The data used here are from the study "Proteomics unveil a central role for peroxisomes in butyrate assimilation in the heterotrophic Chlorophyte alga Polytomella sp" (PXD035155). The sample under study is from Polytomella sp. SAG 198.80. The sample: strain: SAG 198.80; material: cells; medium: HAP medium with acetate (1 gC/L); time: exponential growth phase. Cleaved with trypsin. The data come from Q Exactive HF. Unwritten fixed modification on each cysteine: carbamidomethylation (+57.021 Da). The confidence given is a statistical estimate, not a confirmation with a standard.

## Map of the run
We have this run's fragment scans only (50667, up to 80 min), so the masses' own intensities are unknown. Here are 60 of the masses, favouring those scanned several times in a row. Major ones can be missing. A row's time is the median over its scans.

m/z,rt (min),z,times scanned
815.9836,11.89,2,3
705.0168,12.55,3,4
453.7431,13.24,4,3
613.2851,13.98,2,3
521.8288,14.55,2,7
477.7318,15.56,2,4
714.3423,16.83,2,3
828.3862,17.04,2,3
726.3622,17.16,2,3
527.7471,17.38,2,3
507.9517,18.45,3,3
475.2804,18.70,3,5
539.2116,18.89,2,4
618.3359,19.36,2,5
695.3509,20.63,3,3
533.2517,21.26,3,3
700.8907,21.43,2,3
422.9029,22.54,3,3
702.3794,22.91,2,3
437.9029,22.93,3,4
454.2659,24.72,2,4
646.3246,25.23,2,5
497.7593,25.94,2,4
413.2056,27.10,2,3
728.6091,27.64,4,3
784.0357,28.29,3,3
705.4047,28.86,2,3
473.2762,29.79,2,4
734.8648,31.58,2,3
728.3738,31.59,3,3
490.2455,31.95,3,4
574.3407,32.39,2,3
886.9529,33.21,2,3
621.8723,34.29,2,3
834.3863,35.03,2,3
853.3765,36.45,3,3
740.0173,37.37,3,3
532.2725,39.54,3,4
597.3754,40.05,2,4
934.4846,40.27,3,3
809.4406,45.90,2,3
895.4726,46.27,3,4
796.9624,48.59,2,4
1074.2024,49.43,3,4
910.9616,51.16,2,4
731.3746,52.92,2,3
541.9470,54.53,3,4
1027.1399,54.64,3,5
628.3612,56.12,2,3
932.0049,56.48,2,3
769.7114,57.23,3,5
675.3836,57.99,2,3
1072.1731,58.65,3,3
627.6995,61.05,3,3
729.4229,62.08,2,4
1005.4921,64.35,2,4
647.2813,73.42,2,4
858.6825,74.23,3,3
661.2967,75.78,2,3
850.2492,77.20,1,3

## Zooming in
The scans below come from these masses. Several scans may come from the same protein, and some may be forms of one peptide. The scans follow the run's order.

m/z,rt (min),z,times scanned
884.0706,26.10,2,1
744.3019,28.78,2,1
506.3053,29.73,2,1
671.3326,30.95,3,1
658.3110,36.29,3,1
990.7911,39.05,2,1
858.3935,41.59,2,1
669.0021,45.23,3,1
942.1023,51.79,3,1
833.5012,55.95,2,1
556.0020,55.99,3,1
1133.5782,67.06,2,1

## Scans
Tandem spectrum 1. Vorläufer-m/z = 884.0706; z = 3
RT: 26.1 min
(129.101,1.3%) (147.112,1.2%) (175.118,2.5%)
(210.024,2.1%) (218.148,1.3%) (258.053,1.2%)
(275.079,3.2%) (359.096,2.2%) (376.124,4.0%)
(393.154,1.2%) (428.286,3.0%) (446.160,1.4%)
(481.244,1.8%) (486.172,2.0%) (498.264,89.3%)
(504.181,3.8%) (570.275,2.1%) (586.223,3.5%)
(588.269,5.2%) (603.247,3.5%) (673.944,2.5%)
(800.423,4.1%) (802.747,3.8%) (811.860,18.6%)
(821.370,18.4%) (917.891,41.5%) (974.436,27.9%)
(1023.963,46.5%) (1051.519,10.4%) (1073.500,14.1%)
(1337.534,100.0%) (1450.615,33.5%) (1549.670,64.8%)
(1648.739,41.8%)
Peak labels: 175.118 [y1+], 498.264 [y4+], 811.860 [y14++], 917.891 [y16++], 974.436 [y17++], 1023.963 [y18++], 1073.500 [y19++], 275.079 [b2+], 376.124 [b3+], 504.181 [b4+], 603.247 [b5+], 481.244 [y4-NH3+], 258.053 [b2-NH3+], 359.096 [b3-NH3+], 486.172 [b4-H2O+], 586.223 [b5-NH3+]
Leading candidate: CNTQVVIPDMTENYGASRDPPER as its M+1 isotope, highly likely

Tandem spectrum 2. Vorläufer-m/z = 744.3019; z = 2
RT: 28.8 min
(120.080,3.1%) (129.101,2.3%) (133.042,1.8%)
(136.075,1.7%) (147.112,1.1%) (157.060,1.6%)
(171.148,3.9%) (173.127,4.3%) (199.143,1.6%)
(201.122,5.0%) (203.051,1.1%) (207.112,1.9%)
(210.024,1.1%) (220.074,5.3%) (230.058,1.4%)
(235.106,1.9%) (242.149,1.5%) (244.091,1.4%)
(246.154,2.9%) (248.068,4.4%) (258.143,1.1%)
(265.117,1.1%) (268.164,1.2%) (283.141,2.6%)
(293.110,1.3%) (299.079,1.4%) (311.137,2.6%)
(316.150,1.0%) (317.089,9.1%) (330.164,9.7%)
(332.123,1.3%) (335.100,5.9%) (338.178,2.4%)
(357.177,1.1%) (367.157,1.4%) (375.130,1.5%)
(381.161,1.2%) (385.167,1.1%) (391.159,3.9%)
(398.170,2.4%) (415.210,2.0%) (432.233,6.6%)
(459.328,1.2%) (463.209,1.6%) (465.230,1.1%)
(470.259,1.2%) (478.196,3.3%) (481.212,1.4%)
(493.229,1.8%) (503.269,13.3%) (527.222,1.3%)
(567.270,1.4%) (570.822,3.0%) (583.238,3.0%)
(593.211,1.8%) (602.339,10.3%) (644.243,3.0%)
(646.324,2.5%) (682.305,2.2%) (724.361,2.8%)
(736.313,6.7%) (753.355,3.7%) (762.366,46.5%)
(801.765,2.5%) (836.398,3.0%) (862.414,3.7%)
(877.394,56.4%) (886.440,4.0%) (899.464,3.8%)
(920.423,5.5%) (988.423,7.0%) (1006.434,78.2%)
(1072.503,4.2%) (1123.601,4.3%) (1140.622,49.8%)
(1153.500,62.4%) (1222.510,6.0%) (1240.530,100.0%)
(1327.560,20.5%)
Peak labels: 246.154 [y2+], 432.233 [y3+], 503.269 [y4+], 602.339 [y5+], 762.366 [y6+], 877.394 [y7+], 1006.434 [y8+], 1153.500 [y9+], 1240.530 [y10+], 1327.560 [y11+], 248.068 [b2+], 335.100 [b3+], 415.210 [y3-NH3+], 988.423 [y8-H2O+], 230.058 [b2-H2O+], 317.089 [b3-H2O+], 133.042 [a1+], 220.074 [a2+], 207.112 [int. SF-CO], 235.106 [int. SF], 375.130 [int. DCV], 120.080 [F immonium]
Leading candidate: CSSFEDCVAWAR, almost certain

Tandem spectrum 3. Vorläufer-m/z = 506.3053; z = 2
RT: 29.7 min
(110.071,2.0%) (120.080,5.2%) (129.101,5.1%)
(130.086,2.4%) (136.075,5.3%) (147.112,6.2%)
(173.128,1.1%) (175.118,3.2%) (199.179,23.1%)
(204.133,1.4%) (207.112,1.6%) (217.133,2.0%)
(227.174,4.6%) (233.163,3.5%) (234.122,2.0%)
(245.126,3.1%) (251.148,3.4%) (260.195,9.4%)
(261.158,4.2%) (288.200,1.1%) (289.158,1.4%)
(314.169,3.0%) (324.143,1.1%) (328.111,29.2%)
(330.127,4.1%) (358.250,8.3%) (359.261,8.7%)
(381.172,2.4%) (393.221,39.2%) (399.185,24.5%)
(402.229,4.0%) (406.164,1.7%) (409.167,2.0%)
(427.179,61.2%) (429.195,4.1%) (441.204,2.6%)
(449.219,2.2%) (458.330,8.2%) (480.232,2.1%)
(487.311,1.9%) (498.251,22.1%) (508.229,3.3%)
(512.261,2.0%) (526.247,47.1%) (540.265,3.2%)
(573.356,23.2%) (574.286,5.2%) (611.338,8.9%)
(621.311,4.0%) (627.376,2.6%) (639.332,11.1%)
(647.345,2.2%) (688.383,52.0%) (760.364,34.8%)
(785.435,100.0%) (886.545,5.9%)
Peak labels: 147.112 [y1+], 260.195 [y2+], 359.261 [y3+], 458.330 [y4+], 573.356 [y5+], 688.383 [y6+], 785.435 [y7+], 393.221 [y7++], 227.174 [b2+], 129.101 [y1-H2O+], 130.086 [y1-NH3+], 199.179 [a2+], 314.169 [int. DVV], 328.111 [int. PDD], 330.127 [int. DDV], 427.179 [int. PDDV], 429.195 [int. DDVV], 526.247 [int. PDDVV], 639.332 [int. PDDVVL]
Leading candidate: LLPDDVVLK, almost certain

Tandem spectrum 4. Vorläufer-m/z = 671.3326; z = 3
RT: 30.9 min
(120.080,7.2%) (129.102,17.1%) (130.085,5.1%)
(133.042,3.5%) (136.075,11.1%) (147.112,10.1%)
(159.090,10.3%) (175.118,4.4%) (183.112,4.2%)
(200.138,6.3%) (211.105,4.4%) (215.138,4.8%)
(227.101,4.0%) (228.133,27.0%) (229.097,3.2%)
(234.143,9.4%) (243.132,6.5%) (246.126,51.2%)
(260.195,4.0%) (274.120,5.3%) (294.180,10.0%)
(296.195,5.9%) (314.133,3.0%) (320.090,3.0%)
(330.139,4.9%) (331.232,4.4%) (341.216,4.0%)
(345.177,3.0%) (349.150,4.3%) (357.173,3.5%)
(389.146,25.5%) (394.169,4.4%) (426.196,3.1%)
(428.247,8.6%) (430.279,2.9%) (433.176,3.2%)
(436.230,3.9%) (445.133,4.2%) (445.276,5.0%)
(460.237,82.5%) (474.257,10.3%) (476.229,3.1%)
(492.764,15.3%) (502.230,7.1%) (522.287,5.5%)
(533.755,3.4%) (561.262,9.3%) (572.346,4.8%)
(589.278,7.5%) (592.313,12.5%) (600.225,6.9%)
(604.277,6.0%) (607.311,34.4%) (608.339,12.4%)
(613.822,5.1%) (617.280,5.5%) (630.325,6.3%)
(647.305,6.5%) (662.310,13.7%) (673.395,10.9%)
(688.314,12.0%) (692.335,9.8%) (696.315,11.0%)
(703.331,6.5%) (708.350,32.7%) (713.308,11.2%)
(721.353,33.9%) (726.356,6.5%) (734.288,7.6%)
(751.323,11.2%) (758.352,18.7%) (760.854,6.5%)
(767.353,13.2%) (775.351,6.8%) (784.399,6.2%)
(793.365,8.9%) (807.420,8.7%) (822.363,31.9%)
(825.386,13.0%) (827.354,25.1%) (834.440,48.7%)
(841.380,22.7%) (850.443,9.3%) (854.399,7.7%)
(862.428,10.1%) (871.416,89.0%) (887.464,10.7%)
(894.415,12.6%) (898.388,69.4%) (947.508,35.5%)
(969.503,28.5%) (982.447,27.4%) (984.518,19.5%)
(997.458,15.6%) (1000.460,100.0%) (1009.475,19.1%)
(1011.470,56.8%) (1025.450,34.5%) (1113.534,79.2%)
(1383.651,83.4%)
Peak labels: 147.112 [y1+], 476.229 [y4+], 604.277 [y5+], 751.323 [y6+], 822.363 [y7+], 436.230 [b4+], 592.313 [b6+], 721.353 [b7+], 834.440 [b8+], 630.325 [b12++], 825.386 [b15++], 129.102 [y1-H2O+], 130.085 [y1-NH3+], 734.288 [y6-NH3+], 984.518 [b10-H2O+], 492.764 [b10-H2O++], 159.090 [W immonium]
Leading candidate: AQVHGVELPAWAM[+15.9949]QDDVK as its M+2 isotope, more likely than not

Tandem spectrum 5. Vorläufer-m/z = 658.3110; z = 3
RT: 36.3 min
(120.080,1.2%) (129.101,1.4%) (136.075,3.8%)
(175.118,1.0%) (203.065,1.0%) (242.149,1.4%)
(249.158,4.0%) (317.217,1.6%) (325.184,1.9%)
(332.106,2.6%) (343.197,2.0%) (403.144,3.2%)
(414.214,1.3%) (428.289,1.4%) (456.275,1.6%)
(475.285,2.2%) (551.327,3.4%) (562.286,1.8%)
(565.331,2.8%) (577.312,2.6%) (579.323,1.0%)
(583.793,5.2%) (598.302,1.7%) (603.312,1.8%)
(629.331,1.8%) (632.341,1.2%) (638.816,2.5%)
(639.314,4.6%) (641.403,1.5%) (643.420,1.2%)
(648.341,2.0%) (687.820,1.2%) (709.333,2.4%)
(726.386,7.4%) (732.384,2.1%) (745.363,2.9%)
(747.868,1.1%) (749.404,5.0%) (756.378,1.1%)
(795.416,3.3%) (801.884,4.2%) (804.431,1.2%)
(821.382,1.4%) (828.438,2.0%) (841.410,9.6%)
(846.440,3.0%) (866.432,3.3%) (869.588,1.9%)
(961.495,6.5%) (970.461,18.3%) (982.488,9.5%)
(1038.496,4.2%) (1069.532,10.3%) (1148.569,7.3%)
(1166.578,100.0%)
Peak labels: 579.323 [y4+], 726.386 [y5+], 841.410 [y6+], 970.461 [y7+], 1069.532 [y8+], 1166.578 [y9+], 583.793 [y9++], 747.868 [y12++], 129.101 [y1-H2O+], 1148.569 [y9-H2O+], 638.816 [y10-H2O++], 639.314 [y10-NH3++], 249.158 [a2+], 203.065 [int. SD], 325.184 [int. QPV], 332.106 [int. SDE], 403.144 [int. SDEA], 120.080 [F immonium], 136.075 [Y immonium]
Leading candidate: IYSDEAQPVEDFFREK, highly likely

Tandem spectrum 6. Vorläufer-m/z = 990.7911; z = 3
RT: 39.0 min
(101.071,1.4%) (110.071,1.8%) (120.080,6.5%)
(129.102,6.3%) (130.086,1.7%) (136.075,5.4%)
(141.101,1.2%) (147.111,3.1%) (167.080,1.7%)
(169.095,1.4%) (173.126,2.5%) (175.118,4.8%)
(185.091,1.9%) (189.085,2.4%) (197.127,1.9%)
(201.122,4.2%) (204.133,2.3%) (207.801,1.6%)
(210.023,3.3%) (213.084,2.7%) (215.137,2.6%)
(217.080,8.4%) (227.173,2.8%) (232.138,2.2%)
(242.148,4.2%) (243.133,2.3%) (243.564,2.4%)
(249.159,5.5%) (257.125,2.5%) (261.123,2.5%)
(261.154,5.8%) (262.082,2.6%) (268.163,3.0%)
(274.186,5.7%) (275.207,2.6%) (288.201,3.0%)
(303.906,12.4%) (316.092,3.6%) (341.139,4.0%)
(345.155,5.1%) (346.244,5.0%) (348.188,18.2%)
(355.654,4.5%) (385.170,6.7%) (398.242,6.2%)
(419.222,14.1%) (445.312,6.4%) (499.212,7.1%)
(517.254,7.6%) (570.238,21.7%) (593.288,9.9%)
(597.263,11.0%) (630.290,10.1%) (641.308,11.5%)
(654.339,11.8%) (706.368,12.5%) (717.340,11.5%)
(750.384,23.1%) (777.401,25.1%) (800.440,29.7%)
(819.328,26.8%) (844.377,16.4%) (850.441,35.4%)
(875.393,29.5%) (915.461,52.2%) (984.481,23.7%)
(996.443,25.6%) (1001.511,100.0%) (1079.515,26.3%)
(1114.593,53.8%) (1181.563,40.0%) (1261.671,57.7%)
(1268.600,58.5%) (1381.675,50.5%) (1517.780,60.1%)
Peak labels: 147.111 [y1+], 275.207 [y2+], 346.244 [y3+], 445.312 [y4+], 800.440 [y7+], 1001.511 [y9+], 1114.593 [y10+], 1261.671 [y11+], 1517.780 [y14+], 217.080 [b2+], 129.102 [y1-H2O+], 130.086 [y1-NH3+], 984.481 [y9-NH3+], 750.384 [y14-H2O++], 189.085 [a2+], 348.188 [int. FLS], 385.170 [int. Q[+0.9840]APS], 419.222 [int. AFLS], 499.212 [int. PSEAN], 654.339 [int. PEEVAK], 120.080 [F immonium]
Leading candidate: SEFEGM[+15.9949]LEQ[+0.9840]APSEANAFLSNPEEVAKK as its M+1 isotope, about even; SEFEGM[+15.9949]LEQAPSEANAFLSNPEEVAKK as its M+2 isotope, less likely; SEFEGM[+15.9949]LEQAPSEAN[+0.9840]AFLSNPEEVAKK as its M+1 isotope, less likely

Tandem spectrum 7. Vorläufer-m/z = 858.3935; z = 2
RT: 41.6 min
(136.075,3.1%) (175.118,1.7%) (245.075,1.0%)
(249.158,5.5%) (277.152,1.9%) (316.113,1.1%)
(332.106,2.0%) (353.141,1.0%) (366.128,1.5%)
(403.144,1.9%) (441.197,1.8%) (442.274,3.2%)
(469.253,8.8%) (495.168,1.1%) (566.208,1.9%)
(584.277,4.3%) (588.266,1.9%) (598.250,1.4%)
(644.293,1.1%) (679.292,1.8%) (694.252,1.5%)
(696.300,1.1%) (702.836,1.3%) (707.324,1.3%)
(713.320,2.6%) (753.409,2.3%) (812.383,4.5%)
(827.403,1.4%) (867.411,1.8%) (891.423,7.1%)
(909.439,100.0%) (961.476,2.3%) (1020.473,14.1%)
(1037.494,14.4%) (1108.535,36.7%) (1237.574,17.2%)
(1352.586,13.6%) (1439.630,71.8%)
Against scan 5, this peptide measures about 257.14 Da lighter. Moved by the same mass: scan 5's y5+ to 469.253 (y3+ here), y6+ to 584.277 (y4+ here), y7+ to 713.320 (y5+ here), y8+ to 812.383 (y6+ here), y9+ to 909.439 (y7+ here).
Peak labels: 175.118 [y1+], 469.253 [y3+], 584.277 [y4+], 713.320 [y5+], 812.383 [y6+], 909.439 [y7+], 1037.494 [y8+], 1108.535 [y9+], 1237.574 [y10+], 1439.630 [y12+], 277.152 [b2+], 679.292 [b6+], 696.300 [y5-NH3+], 891.423 [y7-H2O+], 1020.473 [y8-NH3+], 249.158 [a2+], 245.075 [int. DE], 316.113 [int. DEA], 332.106 [int. SDE], 366.128 [int. YSD], 403.144 [int. SDEA], 441.197 [int. PVED], 495.168 [int. YSDE], 588.266 [int. PVEDF], 136.075 [Y immonium]
Leading candidate: IYSDEAQPVEDFFR, almost certain

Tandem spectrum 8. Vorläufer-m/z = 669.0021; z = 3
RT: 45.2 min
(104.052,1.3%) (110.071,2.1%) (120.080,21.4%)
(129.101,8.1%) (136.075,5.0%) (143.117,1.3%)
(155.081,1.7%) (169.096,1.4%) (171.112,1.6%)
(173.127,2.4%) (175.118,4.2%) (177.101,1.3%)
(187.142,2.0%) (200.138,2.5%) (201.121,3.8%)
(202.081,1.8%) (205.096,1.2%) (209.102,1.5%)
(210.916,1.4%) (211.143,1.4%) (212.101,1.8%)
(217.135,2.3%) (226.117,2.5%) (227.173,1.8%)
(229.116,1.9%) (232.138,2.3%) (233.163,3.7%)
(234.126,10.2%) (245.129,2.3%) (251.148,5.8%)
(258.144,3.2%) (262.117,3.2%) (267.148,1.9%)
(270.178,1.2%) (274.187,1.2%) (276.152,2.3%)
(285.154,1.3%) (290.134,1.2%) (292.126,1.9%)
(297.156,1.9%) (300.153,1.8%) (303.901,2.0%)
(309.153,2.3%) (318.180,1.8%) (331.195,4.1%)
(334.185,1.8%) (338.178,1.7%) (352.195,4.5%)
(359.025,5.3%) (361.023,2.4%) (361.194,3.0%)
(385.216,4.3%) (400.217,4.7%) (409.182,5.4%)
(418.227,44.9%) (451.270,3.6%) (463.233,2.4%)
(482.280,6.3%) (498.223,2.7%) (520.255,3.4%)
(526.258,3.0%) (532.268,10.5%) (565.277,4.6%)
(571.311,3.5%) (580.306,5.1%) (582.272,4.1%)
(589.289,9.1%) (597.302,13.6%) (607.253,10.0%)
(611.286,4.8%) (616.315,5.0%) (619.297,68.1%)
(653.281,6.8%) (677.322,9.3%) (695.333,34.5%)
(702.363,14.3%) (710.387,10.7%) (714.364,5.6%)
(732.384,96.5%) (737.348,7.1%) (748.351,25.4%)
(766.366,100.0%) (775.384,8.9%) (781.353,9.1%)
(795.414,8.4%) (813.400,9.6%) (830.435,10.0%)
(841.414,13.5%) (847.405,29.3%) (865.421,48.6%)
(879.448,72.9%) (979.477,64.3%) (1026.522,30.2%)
Peak labels: 418.227 [y4+], 532.268 [y5+], 619.297 [y6+], 732.384 [y7+], 879.448 [y8+], 1026.522 [y9+], 251.148 [b2+], 352.195 [b3+], 451.270 [b4+], 580.306 [b5+], 695.333 [b6+], 766.366 [b7+], 979.477 [b9+], 129.101 [y1-H2O+], 400.217 [y4-H2O+], 714.364 [y7-H2O+], 334.185 [b3-H2O+], 677.322 [b6-H2O+], 748.351 [b7-H2O+], 143.117 [int. AV-CO], 171.112 [int. AV], 173.127 [int. TV-CO], 201.121 [int. TV], 202.081 [int. SN], 212.101 [int. NP], 229.116 [int. VE], 262.117 [int. NF], 285.154 [int. AVN], 338.178 [int. HTV], 409.182 [int. NFF], 110.071 [H immonium], 120.080 [F immonium]
Leading candidate: IHTVEDAVNFFISNPSSK, almost certain

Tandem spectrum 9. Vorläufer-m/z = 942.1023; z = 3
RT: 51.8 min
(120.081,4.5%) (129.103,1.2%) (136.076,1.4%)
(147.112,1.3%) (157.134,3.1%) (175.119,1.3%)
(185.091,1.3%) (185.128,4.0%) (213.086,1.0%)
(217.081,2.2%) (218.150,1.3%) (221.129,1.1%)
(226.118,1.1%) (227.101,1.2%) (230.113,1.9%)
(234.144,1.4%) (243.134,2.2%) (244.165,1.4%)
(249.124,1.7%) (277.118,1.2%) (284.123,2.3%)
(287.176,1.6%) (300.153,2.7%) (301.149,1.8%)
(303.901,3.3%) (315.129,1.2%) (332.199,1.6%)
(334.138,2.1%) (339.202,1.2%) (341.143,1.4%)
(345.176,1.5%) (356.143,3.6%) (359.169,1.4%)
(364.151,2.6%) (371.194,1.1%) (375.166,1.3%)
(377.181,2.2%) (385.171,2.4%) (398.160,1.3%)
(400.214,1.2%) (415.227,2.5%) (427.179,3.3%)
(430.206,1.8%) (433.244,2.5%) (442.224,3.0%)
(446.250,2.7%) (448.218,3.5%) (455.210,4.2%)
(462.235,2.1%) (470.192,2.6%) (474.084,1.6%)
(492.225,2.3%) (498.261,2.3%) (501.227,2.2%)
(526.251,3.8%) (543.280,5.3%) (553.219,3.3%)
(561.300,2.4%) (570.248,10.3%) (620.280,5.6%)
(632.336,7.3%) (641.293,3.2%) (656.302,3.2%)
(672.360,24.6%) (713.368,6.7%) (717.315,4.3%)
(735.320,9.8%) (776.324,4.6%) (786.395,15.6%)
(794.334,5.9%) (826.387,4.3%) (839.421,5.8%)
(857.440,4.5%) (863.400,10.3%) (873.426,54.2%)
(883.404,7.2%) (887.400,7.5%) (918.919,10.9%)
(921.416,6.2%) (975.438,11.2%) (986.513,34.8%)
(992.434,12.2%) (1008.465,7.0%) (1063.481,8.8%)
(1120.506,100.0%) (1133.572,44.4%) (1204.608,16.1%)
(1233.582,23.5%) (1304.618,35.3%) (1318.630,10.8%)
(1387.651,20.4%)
Peak labels: 147.112 [y1+], 218.150 [y2+], 672.360 [y6+], 786.395 [y7+], 873.426 [y8+], 986.513 [y9+], 1133.572 [y10+], 1204.608 [y11+], 1304.618 [y24++], 217.081 [b2+], 364.151 [b3+], 794.334 [b7+], 129.103 [y1-H2O+], 776.324 [b7-H2O+], 300.153 [int. EVA], 315.129 [int. EAN], 334.138 [int. FEG], 341.143 [int. NPE], 356.143 [int. PEE], 371.194 [int. LEQ], 385.171 [int. APSE], 442.224 [int. LEQA], 455.210 [int. PEEV], 462.235 [int. FLSN], 526.251 [int. PEEVA], 570.248 [int. PSEANA], 120.081 [F immonium]
Leading candidate: SEFEGMLEQAPSEANAFLSNPEEVAK, highly likely
Likely co-fragmented peptide: ALFTQALELADQAM[+15.9949]AIGAEKDQEESK (3+, m/z 941.79): 185.128 [b2+], 234.144 [y2+], 433.244 [b4+], 492.225 [y4+], 561.300 [b5+], 632.336 [b6+], 1063.481 [y9+], 1120.506 [y10+]

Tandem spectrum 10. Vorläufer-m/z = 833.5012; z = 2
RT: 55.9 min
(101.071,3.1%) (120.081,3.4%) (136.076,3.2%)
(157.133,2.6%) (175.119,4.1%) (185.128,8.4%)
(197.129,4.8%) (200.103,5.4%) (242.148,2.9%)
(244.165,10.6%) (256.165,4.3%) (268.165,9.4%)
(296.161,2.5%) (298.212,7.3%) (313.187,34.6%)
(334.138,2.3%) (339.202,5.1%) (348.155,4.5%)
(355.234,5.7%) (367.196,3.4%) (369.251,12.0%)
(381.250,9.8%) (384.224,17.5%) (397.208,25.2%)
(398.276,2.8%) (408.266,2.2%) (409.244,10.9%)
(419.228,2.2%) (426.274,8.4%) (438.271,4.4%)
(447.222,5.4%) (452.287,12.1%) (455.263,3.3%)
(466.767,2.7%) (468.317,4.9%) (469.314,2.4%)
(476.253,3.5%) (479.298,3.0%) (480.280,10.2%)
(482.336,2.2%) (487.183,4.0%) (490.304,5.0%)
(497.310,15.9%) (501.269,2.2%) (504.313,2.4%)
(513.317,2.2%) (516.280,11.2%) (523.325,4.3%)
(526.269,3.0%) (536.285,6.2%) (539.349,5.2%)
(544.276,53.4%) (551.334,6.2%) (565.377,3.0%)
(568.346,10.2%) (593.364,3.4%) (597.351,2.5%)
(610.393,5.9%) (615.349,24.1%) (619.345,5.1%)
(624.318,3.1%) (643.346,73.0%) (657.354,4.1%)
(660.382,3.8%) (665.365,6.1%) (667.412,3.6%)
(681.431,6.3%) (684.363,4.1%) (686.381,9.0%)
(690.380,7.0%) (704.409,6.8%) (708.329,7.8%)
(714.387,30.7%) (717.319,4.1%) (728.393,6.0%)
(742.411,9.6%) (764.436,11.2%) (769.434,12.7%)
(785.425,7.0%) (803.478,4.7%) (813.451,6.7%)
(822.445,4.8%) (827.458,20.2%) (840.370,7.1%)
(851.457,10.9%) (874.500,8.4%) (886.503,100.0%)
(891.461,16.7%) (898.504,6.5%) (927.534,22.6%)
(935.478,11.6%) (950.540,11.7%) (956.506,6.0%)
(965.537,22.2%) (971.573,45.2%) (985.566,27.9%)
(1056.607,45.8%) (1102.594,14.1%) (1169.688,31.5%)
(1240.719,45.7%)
Peak labels: 244.165 [y2+], 490.304 [y4+], 619.345 [y5+], 690.380 [y6+], 886.503 [y8+], 985.566 [y9+], 1056.607 [y10+], 1169.688 [y11+], 1240.719 [y12+], 185.128 [b2+], 313.187 [b3+], 426.274 [b4+], 497.310 [b5+], 610.393 [b6+], 681.431 [b7+], 296.161 [b3-NH3+], 408.266 [b4-H2O+], 409.244 [b4-NH3+], 479.298 [b5-H2O+], 480.280 [b5-NH3+], 593.364 [b6-NH3+], 157.133 [a2+], 398.276 [a4+], 469.314 [a5+], 256.165 [int. ALA], 268.165 [int. AVP], 298.212 [int. LAL], 348.155 [int. AEF], 355.234 [int. ALAV], 369.251 [int. LALA], 381.250 [int. LAVP], 384.224 [int. AQLA], 397.208 [int. PVAE], 447.222 [int. VAEF], 544.276 [int. PVAEF], 643.346 [int. PVAEFV], 101.071 [Q immonium], 120.081 [F immonium]
Leading candidate: IAQLALAVPVAEFVPK, almost certain

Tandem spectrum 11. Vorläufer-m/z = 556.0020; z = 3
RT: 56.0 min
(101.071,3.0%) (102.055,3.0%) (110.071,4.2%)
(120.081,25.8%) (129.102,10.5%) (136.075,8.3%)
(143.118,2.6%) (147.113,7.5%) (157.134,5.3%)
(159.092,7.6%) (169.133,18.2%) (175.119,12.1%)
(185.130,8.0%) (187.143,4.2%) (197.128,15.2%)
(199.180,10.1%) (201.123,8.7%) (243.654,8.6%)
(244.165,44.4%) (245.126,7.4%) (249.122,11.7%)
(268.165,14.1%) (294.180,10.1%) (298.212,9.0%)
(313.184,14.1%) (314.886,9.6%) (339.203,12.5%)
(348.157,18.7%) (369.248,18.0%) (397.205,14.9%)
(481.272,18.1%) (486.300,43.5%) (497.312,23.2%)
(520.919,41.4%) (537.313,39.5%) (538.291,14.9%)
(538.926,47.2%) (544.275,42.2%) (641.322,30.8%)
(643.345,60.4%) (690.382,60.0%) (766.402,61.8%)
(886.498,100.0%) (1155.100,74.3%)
Same neutral mass as scan 10, at another charge and at about the same time. Shared peaks include scan 10's b2+, b3+, b5+, y2+, y6+ and y8+.
Peak labels: 147.113 [y1+], 244.165 [y2+], 690.382 [y6+], 886.498 [y8+], 185.130 [b2+], 313.184 [b3+], 497.312 [b5+], 129.102 [y1-H2O+], 157.134 [a2+], 268.165 [int. AVP], 298.212 [int. LAL], 348.157 [int. AEF], 369.248 [int. LALA], 397.205 [int. PVAE], 544.275 [int. PVAEF], 643.345 [int. PVAEFV], 101.071 [Q immonium], 102.055 [E immonium], 120.081 [F immonium]
Leading candidate: IAQLALAVPVAEFVPK, highly likely

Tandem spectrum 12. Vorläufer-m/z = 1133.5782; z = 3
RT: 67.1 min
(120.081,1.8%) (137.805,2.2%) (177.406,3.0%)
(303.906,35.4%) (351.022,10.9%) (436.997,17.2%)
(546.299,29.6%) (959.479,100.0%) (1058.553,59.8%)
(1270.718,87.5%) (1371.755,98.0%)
Peak labels: 546.299 [y5+], 959.479 [y9+], 1058.553 [y10+], 1270.718 [y12+], 1371.755 [y13+], 120.081 [F immonium]
Leading candidate: VGLETENLFNHPFWDNLTIVVNALDNVSAR as its M+1 isotope, about even

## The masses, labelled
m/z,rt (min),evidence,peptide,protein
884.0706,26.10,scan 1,CNTQVVIPDMTENYGASRDPPER as its M+1 isotope,Ubiquitin-activating enzyme E1 C-terminal domain-containing protein (A0A7S0Y9F7)
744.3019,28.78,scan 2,CSSFEDCVAWAR,Ubiquitin-activating enzyme E1 C-terminal domain-containing protein (A0A7S0Y9F7)
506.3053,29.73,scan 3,LLPDDVVLK,adenylate kinase (A0A7S0VMY3)
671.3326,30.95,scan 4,AQVHGVELPAWAM[+15.9949]QDDVK as its M+2 isotope (uncertain),"Ubiquitin-activating enzyme E1 C-terminal domain-containing protein (A0A7S0Y9F7), if the peptide is right"
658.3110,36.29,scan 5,IYSDEAQPVEDFFREK,adenylate kinase (A0A7S0VMY3)
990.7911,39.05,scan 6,SEFEGM[+15.9949]LEQ[+0.9840]APSEANAFLSNPEEVAKK as its M+1 isotope (uncertain),Ubiquitin-activating enzyme E1 C-terminal domain-containing protein (A0A7S0Y9F7)
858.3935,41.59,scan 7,IYSDEAQPVEDFFR,adenylate kinase (A0A7S0VMY3)
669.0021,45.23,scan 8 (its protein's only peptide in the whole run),IHTVEDAVNFFISNPSSK,Acyl carrier protein (A0A7S0UWZ2) (rests on one peptide)
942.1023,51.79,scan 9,SEFEGMLEQAPSEANAFLSNPEEVAK,Ubiquitin-activating enzyme E1 C-terminal domain-containing protein (A0A7S0Y9F7)
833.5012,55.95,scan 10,IAQLALAVPVAEFVPK,Ubiquitin-activating enzyme E1 C-terminal domain-containing protein (A0A7S0Y9F7)
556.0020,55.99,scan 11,IAQLALAVPVAEFVPK,Ubiquitin-activating enzyme E1 C-terminal domain-containing protein (A0A7S0Y9F7)
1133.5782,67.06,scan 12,VGLETENLFNHPFWDNLTIVVNALDNVSAR as its M+1 isotope (only a guess),"Ubiquitin-activating enzyme E1 C-terminal domain-containing protein (A0A7S0Y9F7), if the peptide is right"

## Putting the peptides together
- Scans 1, 2, 6, 9, 10 and 11: 5 peptides of Ubiquitin-activating enzyme E1 C-terminal domain-containing protein (PPAR00522_LOCUS579, A0A7S0Y9F7, Polytomella parva). These scans cover residues 107-129, 152-178, 203-214 and 294-309 of its 569 residues. Scans 4 and 12 may belong here too.
- Scans 3, 5 and 7: 3 peptides of adenylate kinase (PPAR00522_LOCUS22526, A0A7S0VMY3, Polytomella parva). These scans cover residues 92-100 and 216-231 of its 259 residues.